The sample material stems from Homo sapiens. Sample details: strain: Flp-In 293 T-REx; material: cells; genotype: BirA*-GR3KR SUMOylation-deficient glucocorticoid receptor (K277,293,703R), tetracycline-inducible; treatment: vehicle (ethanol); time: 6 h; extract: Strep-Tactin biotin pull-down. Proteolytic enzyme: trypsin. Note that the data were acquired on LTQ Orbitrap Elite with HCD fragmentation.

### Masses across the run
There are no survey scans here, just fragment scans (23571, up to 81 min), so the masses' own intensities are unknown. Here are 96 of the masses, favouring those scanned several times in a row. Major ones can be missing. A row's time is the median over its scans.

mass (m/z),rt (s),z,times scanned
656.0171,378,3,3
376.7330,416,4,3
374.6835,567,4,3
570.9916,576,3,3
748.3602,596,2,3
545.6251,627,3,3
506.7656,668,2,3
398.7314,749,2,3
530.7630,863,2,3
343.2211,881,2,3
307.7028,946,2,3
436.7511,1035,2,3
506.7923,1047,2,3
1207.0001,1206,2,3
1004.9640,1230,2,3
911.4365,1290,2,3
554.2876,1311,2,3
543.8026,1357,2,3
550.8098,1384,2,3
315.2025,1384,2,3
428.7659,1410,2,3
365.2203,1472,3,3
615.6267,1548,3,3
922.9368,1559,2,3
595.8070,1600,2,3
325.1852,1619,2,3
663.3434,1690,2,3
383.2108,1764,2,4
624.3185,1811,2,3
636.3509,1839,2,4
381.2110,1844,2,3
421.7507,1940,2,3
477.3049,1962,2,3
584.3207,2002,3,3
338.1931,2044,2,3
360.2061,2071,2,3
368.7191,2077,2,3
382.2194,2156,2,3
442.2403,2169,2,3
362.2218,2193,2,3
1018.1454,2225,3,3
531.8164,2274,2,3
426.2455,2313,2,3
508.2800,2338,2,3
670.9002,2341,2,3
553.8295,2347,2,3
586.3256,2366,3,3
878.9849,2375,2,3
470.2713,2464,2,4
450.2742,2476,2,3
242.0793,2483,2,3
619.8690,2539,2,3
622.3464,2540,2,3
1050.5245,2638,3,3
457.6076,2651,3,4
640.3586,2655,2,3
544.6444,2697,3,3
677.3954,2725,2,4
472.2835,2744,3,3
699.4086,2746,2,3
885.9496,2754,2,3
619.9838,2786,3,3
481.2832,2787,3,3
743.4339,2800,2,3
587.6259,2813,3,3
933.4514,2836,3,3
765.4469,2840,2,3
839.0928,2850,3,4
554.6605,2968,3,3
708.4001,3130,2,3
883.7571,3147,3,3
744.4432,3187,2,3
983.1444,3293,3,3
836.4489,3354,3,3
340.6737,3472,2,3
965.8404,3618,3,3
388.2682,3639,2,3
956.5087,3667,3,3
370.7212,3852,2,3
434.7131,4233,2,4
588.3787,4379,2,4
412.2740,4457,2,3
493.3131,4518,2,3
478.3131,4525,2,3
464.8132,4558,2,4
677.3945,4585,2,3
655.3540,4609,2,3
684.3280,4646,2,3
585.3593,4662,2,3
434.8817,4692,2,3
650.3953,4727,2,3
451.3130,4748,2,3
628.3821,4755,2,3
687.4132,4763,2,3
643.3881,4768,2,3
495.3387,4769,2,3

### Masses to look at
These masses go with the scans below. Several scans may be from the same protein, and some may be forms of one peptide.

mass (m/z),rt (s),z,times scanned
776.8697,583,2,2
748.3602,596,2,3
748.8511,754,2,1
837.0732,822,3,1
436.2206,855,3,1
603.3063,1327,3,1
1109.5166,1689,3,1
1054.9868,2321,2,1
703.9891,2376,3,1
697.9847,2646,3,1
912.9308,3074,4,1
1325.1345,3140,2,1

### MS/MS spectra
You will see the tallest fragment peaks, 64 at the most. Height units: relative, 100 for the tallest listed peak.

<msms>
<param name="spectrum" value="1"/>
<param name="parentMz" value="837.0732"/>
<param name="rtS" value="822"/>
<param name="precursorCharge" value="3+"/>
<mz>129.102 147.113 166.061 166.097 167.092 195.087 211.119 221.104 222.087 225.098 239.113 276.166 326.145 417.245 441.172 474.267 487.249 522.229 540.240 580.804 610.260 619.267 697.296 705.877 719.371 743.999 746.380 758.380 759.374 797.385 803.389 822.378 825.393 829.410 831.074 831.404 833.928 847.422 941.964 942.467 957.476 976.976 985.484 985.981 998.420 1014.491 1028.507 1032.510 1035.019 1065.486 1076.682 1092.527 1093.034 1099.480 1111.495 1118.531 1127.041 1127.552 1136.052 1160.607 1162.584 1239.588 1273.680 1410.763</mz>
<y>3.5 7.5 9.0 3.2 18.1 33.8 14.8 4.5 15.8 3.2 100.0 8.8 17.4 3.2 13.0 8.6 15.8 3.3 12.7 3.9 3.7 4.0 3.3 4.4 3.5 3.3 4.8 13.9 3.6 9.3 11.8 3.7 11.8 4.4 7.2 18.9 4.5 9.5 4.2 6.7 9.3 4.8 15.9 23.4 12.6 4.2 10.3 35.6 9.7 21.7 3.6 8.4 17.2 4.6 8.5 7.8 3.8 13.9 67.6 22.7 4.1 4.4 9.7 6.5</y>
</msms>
Candidate: THSDVSSEQQHLKGQTGTNGGNVK
How sure: secure
Alternative assignments: none found
Annotation: 129.102 (y1-H2O+), 147.113 (y1+), 211.119 (a2+), 221.104 (b2-H2O+), 225.098 (internal-HS), 239.113 (b2+), 326.145 (b3+), 417.245 (y4+), 441.172 (b4+), 474.267 (y5+), 522.229 (b5-H2O+), 540.240 (b5+), 580.804 (y12++), 610.260 (b11-NH3++), 705.877 (y14++), 746.380 (y8+), 803.389 (y23+++), 829.410 (y9-H2O+), 831.074 (p-H2O+++), 831.404 (p-NH3+++), 833.928 (y16++), 847.422 (y9+), 941.964 (y18++), 942.467 (y18++ iso1), 957.476 (y10-H2O+), 976.976 (y19-NH3++), 985.484 (y19++), 985.981 (y19++ iso1), 1014.491 (y11-H2O+), 1032.510 (y11+), 1035.019 (y20++), 1092.527 (y21++), 1093.034 (y21++ iso1), 1099.480 (b10+), 1127.041 (y22-H2O++), 1127.552 (y22-NH3++), 1136.052 (y22++), 1160.607 (y12+), 1273.680 (y13+), 1410.763 (y14+)

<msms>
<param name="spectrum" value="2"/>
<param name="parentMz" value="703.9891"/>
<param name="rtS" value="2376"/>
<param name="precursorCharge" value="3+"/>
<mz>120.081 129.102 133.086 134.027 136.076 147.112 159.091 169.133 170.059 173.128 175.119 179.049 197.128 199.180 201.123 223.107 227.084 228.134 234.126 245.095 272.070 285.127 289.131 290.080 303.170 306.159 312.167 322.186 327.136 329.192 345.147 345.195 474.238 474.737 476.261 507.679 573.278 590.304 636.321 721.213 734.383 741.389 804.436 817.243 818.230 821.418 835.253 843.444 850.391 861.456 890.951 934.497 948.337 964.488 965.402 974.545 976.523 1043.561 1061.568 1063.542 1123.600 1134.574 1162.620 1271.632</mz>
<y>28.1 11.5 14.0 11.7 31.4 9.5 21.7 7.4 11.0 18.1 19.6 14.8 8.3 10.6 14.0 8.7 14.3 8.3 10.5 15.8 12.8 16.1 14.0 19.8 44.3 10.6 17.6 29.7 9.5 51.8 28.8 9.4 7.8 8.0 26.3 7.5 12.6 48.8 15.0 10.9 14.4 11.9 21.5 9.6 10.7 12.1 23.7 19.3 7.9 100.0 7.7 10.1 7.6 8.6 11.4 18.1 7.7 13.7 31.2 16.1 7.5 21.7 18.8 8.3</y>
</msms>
Candidate: C[Carbamidomethyl]Q[Deamidated]GSGDDNLTSLGTLNFPGR
How sure: probable
Alternative assignments: none found
Annotation: 120.081 (imm(F)), 173.128 (internal-SL-CO), 175.119 (y1+), 201.123 (internal-SL), 228.134 (internal-NL), 272.070 (b2-H2O+), 290.080 (b2+), 312.167 (y3-NH3+), 329.192 (y3+), 476.261 (y4+), 573.278 (y5-NH3+), 590.304 (y5+), 721.213 (b7+), 804.436 (y7+), 817.243 (b8-H2O+), 818.230 (b8-NH3+), 835.253 (b8+), 843.444 (y8-H2O+), 861.456 (y8+), 948.337 (b9+), 974.545 (y9+), 1043.561 (y10-H2O+), 1061.568 (y10+), 1162.620 (y11+)

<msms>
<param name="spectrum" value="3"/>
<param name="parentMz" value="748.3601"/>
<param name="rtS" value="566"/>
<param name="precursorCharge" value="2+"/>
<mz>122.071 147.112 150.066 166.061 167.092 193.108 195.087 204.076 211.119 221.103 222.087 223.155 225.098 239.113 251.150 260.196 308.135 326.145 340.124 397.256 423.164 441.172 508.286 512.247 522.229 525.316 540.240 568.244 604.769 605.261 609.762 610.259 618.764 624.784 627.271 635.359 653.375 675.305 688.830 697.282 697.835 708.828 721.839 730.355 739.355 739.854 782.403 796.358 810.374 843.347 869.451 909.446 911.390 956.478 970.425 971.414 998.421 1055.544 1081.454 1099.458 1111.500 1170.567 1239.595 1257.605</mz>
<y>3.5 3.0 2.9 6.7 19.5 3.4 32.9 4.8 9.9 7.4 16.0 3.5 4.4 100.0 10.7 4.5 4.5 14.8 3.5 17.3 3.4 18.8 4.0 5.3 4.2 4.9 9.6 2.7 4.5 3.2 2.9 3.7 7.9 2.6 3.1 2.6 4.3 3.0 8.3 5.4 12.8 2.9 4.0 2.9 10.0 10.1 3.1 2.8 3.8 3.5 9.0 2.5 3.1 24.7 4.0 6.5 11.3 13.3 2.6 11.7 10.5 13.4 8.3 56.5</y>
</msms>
Relative to scan 1, this peptide measures about 1013.49 Da lighter. Shared peaks include scan 1's b2+, b3+, b4+, b5+, b10+ and y1+. Shifted by that mass: that scan's y13+ to 260.196 (y2+ here).
Candidate: THSDVSSEQQHLK
How sure: secure
Alternative assignments: none found
Annotation: 147.112 (y1+), 211.119 (a2+), 221.103 (b2-H2O+), 223.155 (internal-HL-CO), 225.098 (internal-HS), 239.113 (b2+), 251.150 (internal-HL), 260.196 (y2+), 308.135 (b3-H2O+), 326.145 (b3+), 340.124 (internal-HSD), 397.256 (y3+), 423.164 (b4-H2O+), 441.172 (b4+), 508.286 (y4-NH3+), 512.247 (a5+), 522.229 (b5-H2O+), 525.316 (y4+), 540.240 (b5+), 609.762 (b11-H2O++), 610.259 (b11-H2O++ iso1), 618.764 (b11++), 627.271 (b6+), 653.375 (y5+), 675.305 (b12++), 688.830 (y12-H2O++), 697.835 (y12++), 739.355 (p-H2O++), 739.854 (p-H2O++ iso1), 843.347 (b8+), 869.451 (y7+), 956.478 (y8+), 971.414 (b9+), 1055.544 (y9+), 1081.454 (b10-H2O+), 1099.458 (b10+), 1170.567 (y10+), 1239.595 (y11-H2O+), 1257.605 (y11+)

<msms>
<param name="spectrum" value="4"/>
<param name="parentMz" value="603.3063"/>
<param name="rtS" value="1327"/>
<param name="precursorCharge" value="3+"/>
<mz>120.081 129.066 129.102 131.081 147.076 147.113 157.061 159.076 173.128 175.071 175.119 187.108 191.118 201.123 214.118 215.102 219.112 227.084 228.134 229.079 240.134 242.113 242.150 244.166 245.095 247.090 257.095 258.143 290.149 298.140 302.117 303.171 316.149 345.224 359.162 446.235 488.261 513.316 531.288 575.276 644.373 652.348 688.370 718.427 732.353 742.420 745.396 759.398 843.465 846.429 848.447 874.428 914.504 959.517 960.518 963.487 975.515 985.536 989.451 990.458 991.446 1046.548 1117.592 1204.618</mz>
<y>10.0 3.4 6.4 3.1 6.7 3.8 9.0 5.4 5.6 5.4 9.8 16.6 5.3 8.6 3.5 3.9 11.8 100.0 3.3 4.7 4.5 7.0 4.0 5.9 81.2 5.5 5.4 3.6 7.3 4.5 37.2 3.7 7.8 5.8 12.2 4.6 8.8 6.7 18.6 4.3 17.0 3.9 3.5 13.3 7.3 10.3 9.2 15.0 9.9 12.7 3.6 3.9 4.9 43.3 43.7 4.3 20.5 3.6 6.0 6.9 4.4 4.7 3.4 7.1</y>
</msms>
Candidate: SSASTAVSAAPTEKEFPK
How sure: probable
Alternative assignments: none found
Annotation: 120.081 (imm(F)), 129.102 (y1-H2O+), 147.076 (a2+), 147.113 (y1+), 157.061 (b2-H2O+), 175.071 (b2+), 244.166 (y2+), 488.261 (y8++), 652.348 (y12++), 759.398 (y6-H2O+), 975.515 (y8+), 1046.548 (y9+), 1117.592 (y10+), 1204.618 (y11+)
Probably co-isolated: FAAATGATPIAGR (2+), giving 175.119 (y1+), 219.112 (b2+), 290.149 (b3+), 513.316 (y5+), 742.420 (y8+), 843.465 (y9+), 914.504 (y10+), 985.536 (y11+)

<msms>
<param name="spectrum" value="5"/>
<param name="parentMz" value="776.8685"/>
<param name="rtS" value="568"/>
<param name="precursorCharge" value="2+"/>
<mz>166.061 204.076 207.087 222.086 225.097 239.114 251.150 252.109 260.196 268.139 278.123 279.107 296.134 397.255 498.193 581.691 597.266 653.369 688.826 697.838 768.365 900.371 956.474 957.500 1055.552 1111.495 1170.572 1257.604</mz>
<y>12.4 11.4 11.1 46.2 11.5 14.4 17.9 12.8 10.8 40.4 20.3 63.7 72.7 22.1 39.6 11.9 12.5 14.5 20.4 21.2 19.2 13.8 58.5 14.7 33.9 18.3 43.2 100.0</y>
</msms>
Against scan 3, this peptide measures about 57.02 Da heavier. Recurring here: scan 3's y2+, y3+, y5+, y8+, y9+, y10+, y11+ and y12++. Shifted by that mass: scan 3's b2+ to 296.134, b4+ to 498.193, b5+ to 597.266, b8+ to 900.371.
Candidate: [Carbamidomethyl]-THSDVSSEQQHLK
How sure: probable
Alternative assignments: none found
Annotation: 207.087 (internal-HS-H2O), 225.097 (internal-HS), 251.150 (internal-HL), 260.196 (y2+), 268.139 (a2+), 278.123 (b2-H2O+), 296.134 (b2+), 397.255 (y3+), 498.193 (b4+), 597.266 (b5+), 653.369 (y5+), 688.826 (y12-H2O++), 697.838 (y12++), 768.365 (p-NH3++), 900.371 (b8+), 956.474 (y8+), 1055.552 (y9+), 1170.572 (y10+), 1257.604 (y11+)

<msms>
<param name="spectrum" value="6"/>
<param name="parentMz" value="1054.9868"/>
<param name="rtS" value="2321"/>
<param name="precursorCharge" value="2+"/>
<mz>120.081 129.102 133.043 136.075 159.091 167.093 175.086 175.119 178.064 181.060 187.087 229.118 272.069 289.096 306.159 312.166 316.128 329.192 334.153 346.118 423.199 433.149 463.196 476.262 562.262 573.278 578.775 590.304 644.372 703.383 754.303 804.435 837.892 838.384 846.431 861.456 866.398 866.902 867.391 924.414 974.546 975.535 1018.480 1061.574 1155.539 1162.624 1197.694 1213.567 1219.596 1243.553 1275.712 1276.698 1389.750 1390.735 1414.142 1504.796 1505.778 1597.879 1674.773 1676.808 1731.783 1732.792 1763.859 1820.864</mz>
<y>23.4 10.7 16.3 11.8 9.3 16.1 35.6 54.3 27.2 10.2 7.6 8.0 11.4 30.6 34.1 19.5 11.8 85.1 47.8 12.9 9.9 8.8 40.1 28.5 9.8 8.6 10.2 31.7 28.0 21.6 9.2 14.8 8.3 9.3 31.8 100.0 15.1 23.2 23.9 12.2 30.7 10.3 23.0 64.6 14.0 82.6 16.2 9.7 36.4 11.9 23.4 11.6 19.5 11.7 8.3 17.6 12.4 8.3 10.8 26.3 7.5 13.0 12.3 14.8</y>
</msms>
Relative to scan 2, this peptide measures about 0.99 Da lighter. The peaks in common include that scan's y3+, y4+, y5+, y7+, y8+, y9+, y10+ and y11+. Shifted by that mass: scan 2's b2+ to 289.096.
Candidate: C[Carbamidomethyl]QGSGDDNLTSLGTLNFPGR
How sure: secure
Alternative assignments: none found
Annotation: 120.081 (imm(F)), 133.043 (a1+), 175.119 (y1+), 272.069 (b2-NH3+), 289.096 (b2+), 312.166 (y3-NH3+), 329.192 (y3+), 346.118 (b3+), 433.149 (b4+), 476.262 (y4+), 573.278 (y5-NH3+), 590.304 (y5+), 703.383 (y6+), 804.435 (y7+), 861.456 (y8+), 974.546 (y9+), 1061.574 (y10+), 1162.624 (y11+), 1275.712 (y12+), 1389.750 (y13+), 1676.808 (y16+), 1763.859 (y17+), 1820.864 (y18+)

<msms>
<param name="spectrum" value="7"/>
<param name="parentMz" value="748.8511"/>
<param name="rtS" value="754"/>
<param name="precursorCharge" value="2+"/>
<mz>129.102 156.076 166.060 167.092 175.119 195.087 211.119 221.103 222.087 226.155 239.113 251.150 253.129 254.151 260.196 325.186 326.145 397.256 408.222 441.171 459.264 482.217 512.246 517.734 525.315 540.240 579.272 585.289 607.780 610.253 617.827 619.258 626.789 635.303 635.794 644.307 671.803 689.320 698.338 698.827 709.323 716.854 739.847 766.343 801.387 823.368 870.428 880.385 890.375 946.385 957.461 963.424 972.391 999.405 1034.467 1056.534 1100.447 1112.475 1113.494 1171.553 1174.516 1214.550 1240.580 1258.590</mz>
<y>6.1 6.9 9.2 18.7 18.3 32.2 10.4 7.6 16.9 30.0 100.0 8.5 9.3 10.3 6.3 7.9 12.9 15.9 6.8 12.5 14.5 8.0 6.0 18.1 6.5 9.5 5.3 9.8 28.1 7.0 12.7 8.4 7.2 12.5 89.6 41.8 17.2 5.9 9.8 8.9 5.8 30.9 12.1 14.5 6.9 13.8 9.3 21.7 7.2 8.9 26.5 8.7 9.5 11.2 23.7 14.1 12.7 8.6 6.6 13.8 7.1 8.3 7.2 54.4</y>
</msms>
Compared with scan 3, the neutral mass is about 0.98 Da heavier. Recurring here: scan 3's b2+, b3+, b4+, b5+, y2+, y3+ and y4+. Shifted by that mass, divided by the ion's charge: that scan's b9+ to 972.391, b10+ to 1100.447, b11++ to 619.258, y7+ to 870.428, y8+ to 957.461.
Candidate: THSDVSSEQ[Deamidated]QHLK
How sure: probable
Alternative assignments: none found
Annotation: 129.102 (y1-H2O+), 211.119 (a2+), 221.103 (b2-H2O+), 239.113 (b2+), 260.196 (y2+), 326.145 (b3+), 397.256 (y3+), 441.171 (b4+), 512.246 (a5+), 525.315 (y4+), 540.240 (b5+), 610.253 (b11-H2O++), 619.258 (b11++), 689.320 (y12-H2O++), 739.847 (p-H2O++), 870.428 (y7+), 957.461 (y8+), 972.391 (b9+), 1056.534 (y9+), 1100.447 (b10+), 1171.553 (y10+), 1240.580 (y11-H2O+), 1258.590 (y11+)

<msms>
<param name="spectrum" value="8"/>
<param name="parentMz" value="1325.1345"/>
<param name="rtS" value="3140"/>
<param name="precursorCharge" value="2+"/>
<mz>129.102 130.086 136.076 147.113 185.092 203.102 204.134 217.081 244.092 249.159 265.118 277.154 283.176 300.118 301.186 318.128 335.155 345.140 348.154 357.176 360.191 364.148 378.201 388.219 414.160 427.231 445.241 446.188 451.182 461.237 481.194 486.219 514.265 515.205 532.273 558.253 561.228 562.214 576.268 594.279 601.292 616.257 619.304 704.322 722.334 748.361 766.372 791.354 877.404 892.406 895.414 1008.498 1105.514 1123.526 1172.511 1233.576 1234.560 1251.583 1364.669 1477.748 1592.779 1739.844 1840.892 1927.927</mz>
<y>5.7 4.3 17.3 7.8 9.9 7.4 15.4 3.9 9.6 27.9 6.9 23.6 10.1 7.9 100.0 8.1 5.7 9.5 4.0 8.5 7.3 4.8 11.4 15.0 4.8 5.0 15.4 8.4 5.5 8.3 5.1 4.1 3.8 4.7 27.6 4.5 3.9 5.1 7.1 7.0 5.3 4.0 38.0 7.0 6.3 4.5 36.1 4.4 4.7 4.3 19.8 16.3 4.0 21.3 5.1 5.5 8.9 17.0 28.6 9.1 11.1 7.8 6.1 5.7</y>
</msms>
Candidate: LYTTDQSTFDILQDLEFSSGSPGK
How sure: secure
Alternative assignments: none found
Annotation: 129.102 (y1-H2O+), 130.086 (y1-NH3+), 136.076 (imm(Y)), 147.113 (y1+), 185.092 (internal-SP), 203.102 (internal-TT), 204.134 (y2+), 217.081 (internal-TD), 244.092 (internal-DQ), 249.159 (a2+), 265.118 (internal-YT), 277.154 (b2+), 283.176 (y3-H2O+), 300.118 (internal-TTD-H2O), 301.186 (y3+), 318.128 (internal-TTD), 345.140 (internal-TDQ), 357.176 (internal-LQD), 360.191 (b3-H2O+), 364.148 (internal-TFD), 378.201 (b3+), 388.219 (y4+), 427.231 (y5-H2O+), 445.241 (y5+), 446.188 (internal-TTDQ), 451.182 (internal-STFD), 461.237 (b4-H2O+), 481.194 (internal-YTTD), 486.219 (internal-QDLE), 514.265 (y6-H2O+), 532.273 (y6+), 576.268 (b5-H2O+), 594.279 (b5+), 601.292 (y7-H2O+), 619.304 (y7+), 704.322 (b6-H2O+), 722.334 (b6+), 748.361 (y8-H2O+), 766.372 (y8+), 791.354 (b7-H2O+), 877.404 (y9-H2O+), 892.406 (b8-H2O+), 895.414 (y9+), 1008.498 (y10+), 1105.514 (y11-H2O+), 1123.526 (y11+), 1172.511 (b10+), 1233.576 (y12-H2O+), 1234.560 (y12-NH3+), 1251.583 (y12+), 1364.669 (y13+), 1477.748 (y14+), 1592.779 (y15+), 1739.844 (y16+), 1840.892 (y17+), 1927.927 (y18+)

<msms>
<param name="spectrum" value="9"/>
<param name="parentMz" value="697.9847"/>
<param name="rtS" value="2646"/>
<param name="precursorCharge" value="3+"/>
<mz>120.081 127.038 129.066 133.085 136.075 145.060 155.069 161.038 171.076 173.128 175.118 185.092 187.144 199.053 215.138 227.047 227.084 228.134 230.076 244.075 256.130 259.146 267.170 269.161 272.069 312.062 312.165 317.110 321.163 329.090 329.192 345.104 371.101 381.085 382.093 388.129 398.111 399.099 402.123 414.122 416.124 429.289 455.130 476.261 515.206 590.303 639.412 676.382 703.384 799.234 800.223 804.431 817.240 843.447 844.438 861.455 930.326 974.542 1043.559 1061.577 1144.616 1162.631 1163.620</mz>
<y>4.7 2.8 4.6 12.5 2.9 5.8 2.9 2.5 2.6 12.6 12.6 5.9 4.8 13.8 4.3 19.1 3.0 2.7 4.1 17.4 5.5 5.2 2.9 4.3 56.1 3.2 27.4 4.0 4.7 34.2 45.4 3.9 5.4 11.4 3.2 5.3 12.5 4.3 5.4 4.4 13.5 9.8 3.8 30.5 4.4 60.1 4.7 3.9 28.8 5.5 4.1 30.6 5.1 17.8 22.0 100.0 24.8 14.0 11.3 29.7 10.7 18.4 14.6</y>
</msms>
Relative to scan 6, the neutral mass is about 17.03 Da lighter. Recurring here: scan 6's y4+, y5+, y6+, y7+, y8+, y9+, y10+ and y11+. Shifted by that mass: scan 6's b2+ to 272.069, b3+ to 329.090, b4+ to 416.124.
Candidate: C[Carbamidomethyl]Q[Ammonia-loss]GSGDDNLTSLGTLNFPGR
How sure: favoured
Alternative assignments: none found
Annotation: 120.081 (imm(F)), 145.060 (internal-GS), 175.118 (y1+), 187.144 (internal-LT-CO), 215.138 (internal-LT), 228.134 (internal-NL), 230.076 (internal-DN), 244.075 (a2+), 272.069 (b2+), 312.062 (b3-NH3+), 312.165 (y3-NH3+), 317.110 (internal-GSGD), 329.090 (b3+), 329.192 (y3+), 345.104 (internal-DDN), 388.129 (a4+), 398.111 (b4-H2O+), 399.099 (b4-NH3+), 402.123 (internal-GDDN), 416.124 (b4+), 455.130 (b5-H2O+), 476.261 (y4+), 590.303 (y5+), 703.384 (y6+), 799.234 (b8-H2O+), 800.223 (b8-NH3+), 804.431 (y7+), 817.240 (b8+), 843.447 (y8-H2O+), 844.438 (y8-NH3+), 861.455 (y8+), 930.326 (b9+), 974.542 (y9+), 1043.559 (y10-H2O+), 1061.577 (y10+), 1144.616 (y11-H2O+), 1162.631 (y11+)

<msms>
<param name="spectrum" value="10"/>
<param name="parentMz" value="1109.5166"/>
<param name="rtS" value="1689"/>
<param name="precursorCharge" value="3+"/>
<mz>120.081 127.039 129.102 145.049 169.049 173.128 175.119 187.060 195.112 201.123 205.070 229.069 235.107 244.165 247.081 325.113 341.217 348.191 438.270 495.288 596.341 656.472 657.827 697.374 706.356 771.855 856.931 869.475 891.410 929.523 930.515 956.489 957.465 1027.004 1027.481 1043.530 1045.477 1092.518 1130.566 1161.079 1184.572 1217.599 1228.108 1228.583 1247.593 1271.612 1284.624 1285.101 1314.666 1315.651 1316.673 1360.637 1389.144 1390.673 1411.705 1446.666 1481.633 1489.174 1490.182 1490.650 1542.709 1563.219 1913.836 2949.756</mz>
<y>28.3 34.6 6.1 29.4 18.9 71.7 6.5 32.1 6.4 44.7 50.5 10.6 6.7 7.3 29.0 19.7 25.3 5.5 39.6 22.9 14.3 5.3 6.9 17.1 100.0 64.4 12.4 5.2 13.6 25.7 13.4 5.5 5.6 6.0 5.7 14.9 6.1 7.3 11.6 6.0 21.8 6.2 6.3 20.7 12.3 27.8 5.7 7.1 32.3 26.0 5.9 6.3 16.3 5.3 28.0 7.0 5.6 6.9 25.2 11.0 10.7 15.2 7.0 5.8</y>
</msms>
Candidate: TVFSNGYSSPSM[Oxidation]RPDVSSPPSSSSTATTGPPPK
How sure: secure
Alternative assignments: none found
Annotation: 120.081 (imm(F)), 129.102 (y1-H2O+), 173.128 (a2+), 195.112 (internal-PP), 201.123 (b2+), 235.107 (internal-FS), 244.165 (y2+), 341.217 (y3+), 348.191 (b3+), 438.270 (y4+), 495.288 (y5+), 596.341 (y6+), 657.827 (y14++), 706.356 (y15++), 869.475 (y9+), 1027.004 (y21++), 1043.530 (y11+), 1130.566 (y12+), 1217.599 (y13+), 1411.705 (y15+), 1446.666 (y29++), 1490.182 (y30++)

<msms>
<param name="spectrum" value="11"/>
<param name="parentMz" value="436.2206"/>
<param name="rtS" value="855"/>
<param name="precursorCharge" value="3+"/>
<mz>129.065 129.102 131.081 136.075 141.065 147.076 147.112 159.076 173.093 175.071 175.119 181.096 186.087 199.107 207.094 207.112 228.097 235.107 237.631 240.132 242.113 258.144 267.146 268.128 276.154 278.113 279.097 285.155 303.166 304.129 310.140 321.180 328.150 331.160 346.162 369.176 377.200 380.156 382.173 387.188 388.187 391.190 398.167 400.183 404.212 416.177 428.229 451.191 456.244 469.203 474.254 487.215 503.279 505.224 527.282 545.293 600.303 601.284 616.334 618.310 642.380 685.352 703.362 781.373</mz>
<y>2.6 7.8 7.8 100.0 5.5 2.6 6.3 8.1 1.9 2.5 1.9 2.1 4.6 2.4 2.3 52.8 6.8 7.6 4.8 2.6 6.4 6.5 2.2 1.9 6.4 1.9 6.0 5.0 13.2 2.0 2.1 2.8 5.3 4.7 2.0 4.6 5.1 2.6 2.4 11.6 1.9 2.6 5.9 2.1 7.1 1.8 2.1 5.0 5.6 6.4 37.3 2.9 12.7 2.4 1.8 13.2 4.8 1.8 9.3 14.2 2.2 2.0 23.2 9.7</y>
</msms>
Relative to scan 4, the neutral mass is about 501.26 Da lighter. The peaks in common include that scan's b2+ and y1+. Moved by the same mass, divided by the ion's charge: scan 4's y8+ to 474.254 (y4+ here), y8++ to 237.631 (y4++ here), y9+ to 545.293 (y5+ here), y10+ to 616.334 (y6+ here), y11+ to 703.362 (y7+ here).
Candidate: SSASTAVSAAPTEK
How sure: secure
Alternative assignments: none found
Annotation: 129.102 (y1-H2O+), 147.076 (a2+), 147.112 (y1+), 175.071 (b2+), 228.097 (b3-H2O+), 237.631 (y4++), 240.132 (internal-AAP), 258.144 (y2-H2O+), 276.154 (y2+), 310.140 (internal-PTE-H2O), 328.150 (internal-PTE), 331.160 (internal-ASTA), 377.200 (y3+), 416.177 (b5-H2O+), 428.229 (y9-H2O++), 456.244 (y4-H2O+), 474.254 (y4+), 487.215 (b6-H2O+), 505.224 (b6+), 527.282 (y5-H2O+), 545.293 (y5+), 616.334 (y6+), 685.352 (y7-H2O+), 703.362 (y7+)

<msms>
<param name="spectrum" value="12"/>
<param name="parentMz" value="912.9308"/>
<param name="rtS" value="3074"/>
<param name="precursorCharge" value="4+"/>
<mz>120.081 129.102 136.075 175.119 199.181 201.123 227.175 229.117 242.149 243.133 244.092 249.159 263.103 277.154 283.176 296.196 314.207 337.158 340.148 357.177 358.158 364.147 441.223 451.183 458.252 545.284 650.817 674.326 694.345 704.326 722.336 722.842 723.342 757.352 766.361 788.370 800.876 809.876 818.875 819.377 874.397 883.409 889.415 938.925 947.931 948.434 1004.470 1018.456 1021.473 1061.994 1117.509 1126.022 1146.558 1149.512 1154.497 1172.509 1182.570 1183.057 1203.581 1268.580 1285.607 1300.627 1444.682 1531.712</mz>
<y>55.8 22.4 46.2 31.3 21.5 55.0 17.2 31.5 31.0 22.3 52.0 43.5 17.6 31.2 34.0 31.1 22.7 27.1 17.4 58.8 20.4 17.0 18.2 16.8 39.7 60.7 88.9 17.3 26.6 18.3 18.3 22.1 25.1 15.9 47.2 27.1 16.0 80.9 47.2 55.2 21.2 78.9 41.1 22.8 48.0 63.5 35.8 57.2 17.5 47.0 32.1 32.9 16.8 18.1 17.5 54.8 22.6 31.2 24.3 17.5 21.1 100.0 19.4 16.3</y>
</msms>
Against scan 8, the neutral mass is about 999.44 Da heavier. The peaks in common include scan 8's b2+, b6+ and b10+. Moved by the same mass: that scan's y1+ to 1146.558 (y9+ here), y2+ to 1203.581 (y10+ here), y3+ to 1300.627 (y11+ here), y5+ to 1444.682 (y13+ here), y6+ to 1531.712 (y14+ here).
Candidate: LYTTDQSTFDILQDLEFSSGSPGKETNESPWR
How sure: secure
Alternative assignments: none found
Annotation: 120.081 (imm(F)), 136.075 (imm(Y)), 175.119 (y1+), 199.181 (internal-IL-CO), 201.123 (internal-DI-CO), 227.175 (internal-IL), 229.117 (internal-DI), 242.149 (internal-LQ), 243.133 (internal-LE), 244.092 (internal-DQ), 249.159 (a2+), 263.103 (internal-FD), 277.154 (b2+), 283.176 (internal-PGK), 340.148 (internal-DLE-H2O), 357.177 (internal-LQD), 358.158 (internal-DLE), 441.223 (y3-NH3+), 451.183 (internal-STFD), 458.252 (y3+), 545.284 (y4+), 650.817 (y11++), 674.326 (y5+), 694.345 (a6+), 704.326 (b6-H2O+), 722.336 (b6+), 722.842 (y13++), 723.342 (y13++ iso1), 757.352 (y14-H2O++), 766.361 (y14++), 788.370 (y6+), 800.876 (y15-H2O++), 809.876 (y15++), 874.397 (y16-H2O++), 883.409 (y16++), 889.415 (y7+), 938.925 (y17-H2O++), 947.931 (y17++), 948.434 (y17++ iso1), 1004.470 (y18++), 1018.456 (y8+), 1061.994 (y19++), 1117.509 (y20-NH3++), 1126.022 (y20++), 1146.558 (y9+), 1154.497 (b10-H2O+), 1172.509 (b10+), 1182.570 (y21++), 1203.581 (y10+), 1268.580 (b11-NH3+), 1285.607 (b11+), 1300.627 (y11+), 1444.682 (y13+), 1531.712 (y14+)

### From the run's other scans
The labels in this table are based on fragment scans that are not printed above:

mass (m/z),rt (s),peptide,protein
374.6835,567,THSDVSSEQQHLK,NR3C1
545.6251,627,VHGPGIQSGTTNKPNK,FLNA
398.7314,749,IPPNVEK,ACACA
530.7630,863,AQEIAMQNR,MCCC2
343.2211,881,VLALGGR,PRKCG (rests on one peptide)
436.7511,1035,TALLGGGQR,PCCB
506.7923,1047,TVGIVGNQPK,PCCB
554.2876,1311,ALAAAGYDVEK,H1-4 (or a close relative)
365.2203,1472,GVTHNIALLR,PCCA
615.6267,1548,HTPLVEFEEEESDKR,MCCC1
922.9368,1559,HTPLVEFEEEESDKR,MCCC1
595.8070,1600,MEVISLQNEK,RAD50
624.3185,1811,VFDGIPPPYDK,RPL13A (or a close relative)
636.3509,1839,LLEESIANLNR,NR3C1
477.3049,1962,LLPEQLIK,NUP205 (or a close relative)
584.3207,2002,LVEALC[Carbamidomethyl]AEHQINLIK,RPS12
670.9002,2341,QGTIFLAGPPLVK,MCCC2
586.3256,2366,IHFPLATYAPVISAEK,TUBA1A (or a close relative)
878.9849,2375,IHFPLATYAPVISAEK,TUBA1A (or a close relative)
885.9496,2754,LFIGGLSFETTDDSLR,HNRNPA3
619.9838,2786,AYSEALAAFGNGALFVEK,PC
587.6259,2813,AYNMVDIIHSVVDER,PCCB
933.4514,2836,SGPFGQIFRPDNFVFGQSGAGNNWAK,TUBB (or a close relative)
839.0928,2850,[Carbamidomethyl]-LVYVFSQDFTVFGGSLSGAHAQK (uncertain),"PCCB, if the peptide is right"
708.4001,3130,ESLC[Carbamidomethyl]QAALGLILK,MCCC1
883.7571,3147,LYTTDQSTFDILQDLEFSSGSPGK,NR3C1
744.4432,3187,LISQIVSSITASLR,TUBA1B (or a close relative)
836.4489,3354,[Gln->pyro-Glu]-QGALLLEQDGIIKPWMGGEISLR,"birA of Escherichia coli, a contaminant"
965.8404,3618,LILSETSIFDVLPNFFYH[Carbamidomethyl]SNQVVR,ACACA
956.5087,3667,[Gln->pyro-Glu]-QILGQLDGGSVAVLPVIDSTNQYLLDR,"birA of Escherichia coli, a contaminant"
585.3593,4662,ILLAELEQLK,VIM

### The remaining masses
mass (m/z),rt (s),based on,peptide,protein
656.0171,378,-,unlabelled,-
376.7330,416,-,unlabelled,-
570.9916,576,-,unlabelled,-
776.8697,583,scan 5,[Carbamidomethyl]-THSDVSSEQQHLK,NR3C1
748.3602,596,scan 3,THSDVSSEQQHLK,NR3C1
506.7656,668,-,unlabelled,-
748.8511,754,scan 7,THSDVSSEQ[Deamidated]QHLK,NR3C1
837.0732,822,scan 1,THSDVSSEQQHLKGQTGTNGGNVK,NR3C1
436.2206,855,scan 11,SSASTAVSAAPTEK,NR3C1
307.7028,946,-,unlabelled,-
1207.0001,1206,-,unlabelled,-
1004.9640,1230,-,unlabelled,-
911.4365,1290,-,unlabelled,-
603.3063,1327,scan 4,SSASTAVSAAPTEKEFPK,NR3C1
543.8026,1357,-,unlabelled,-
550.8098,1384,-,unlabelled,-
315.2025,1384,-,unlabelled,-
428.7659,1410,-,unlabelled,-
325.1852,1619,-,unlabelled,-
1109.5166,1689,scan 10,TVFSNGYSSPSM[Oxidation]RPDVSSPPSSSSTATTGPPPK,NR3C1
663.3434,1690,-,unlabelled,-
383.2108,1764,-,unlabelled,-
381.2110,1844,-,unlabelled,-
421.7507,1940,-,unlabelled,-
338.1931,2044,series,"probably a PEG-type polymer or detergent, in a series with steps of C2H4O",-
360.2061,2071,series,"probably a PEG-type polymer or detergent, in a series with steps of C2H4O",-
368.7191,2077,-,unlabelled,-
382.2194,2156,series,"probably a PEG-type polymer or detergent, in a series with steps of C2H4O",-
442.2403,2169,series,"probably a PEG-type polymer or detergent, in a series with steps of C2H4O",-
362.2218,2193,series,"probably a PEG-type polymer or detergent, in a series with steps of C2H4O",-
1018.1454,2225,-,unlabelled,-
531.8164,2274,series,"probably a PEG-type polymer or detergent, in a series with steps of C2H4O",-
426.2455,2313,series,"probably a PEG-type polymer or detergent, in a series with steps of C2H4O",-
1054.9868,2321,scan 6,C[Carbamidomethyl]QGSGDDNLTSLGTLNFPGR,NR3C1
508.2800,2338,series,"probably a PEG-type polymer or detergent, in a series with steps of C2H4O",-
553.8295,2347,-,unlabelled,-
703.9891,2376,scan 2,C[Carbamidomethyl]Q[Deamidated]GSGDDNLTSLGTLNFPGR,NR3C1
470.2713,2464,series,"probably a PEG-type polymer or detergent, in a series with steps of C2H4O",-
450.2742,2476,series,"probably a PEG-type polymer or detergent, in a series with steps of C2H4O",-
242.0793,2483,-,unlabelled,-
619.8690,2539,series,"probably a PEG-type polymer or detergent, in a series with steps of C2H4O",-
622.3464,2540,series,"probably a PEG-type polymer or detergent, in a series with steps of C2H4O",-
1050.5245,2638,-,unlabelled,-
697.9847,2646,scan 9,C[Carbamidomethyl]Q[Ammonia-loss]GSGDDNLTSLGTLNFPGR (uncertain),"NR3C1, if the peptide is right"
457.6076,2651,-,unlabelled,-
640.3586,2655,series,"probably a PEG-type polymer or detergent, in a series with steps of C2H4O",-
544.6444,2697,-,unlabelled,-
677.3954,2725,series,"probably a PEG-type polymer or detergent, in a series with steps of C2H4O",-
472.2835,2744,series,"probably a PEG-type polymer or detergent, in a series with steps of C2H4O",-
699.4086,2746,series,"probably a PEG-type polymer or detergent, in a series with steps of C2H4O",-
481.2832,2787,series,"probably a PEG-type polymer or detergent, in a series with steps of C2H4O",-
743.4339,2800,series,"probably a PEG-type polymer or detergent, in a series with steps of C2H4O",-
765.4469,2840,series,"probably a PEG-type polymer or detergent, in a series with steps of C2H4O",-
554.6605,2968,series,"probably a PEG-type polymer or detergent, in a series with steps of C2H4O",-
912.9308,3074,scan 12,LYTTDQSTFDILQDLEFSSGSPGKETNESPWR,NR3C1
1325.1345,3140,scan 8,LYTTDQSTFDILQDLEFSSGSPGK,NR3C1
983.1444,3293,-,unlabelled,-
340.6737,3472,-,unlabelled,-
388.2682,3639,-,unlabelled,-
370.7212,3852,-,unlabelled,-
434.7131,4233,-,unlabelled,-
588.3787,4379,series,"probably a PEG-type polymer or detergent, in a series with steps of C2H4O",-
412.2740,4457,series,"probably a PEG-type polymer or detergent, in a series with steps of C2H4O",-
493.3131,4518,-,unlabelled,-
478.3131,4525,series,"probably a PEG-type polymer or detergent, in a series with steps of C2H4O",-
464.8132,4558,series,"probably a PEG-type polymer or detergent, in a series with steps of C2H4O",-
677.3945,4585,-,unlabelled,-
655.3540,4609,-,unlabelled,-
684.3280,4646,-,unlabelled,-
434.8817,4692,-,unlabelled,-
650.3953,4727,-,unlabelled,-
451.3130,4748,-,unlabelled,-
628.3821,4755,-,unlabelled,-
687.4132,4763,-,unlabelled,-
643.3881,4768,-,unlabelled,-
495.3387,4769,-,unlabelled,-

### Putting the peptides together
- Scans 1, 2, 3, 4, 5, 6, 7, 8, 10, 11 and 12: 8 peptides of Glucocorticoid receptor (NR3C1, P04150). These scans cover residues 141-214 and 367-419 of its 777 residues. Scan 9 may belong here too.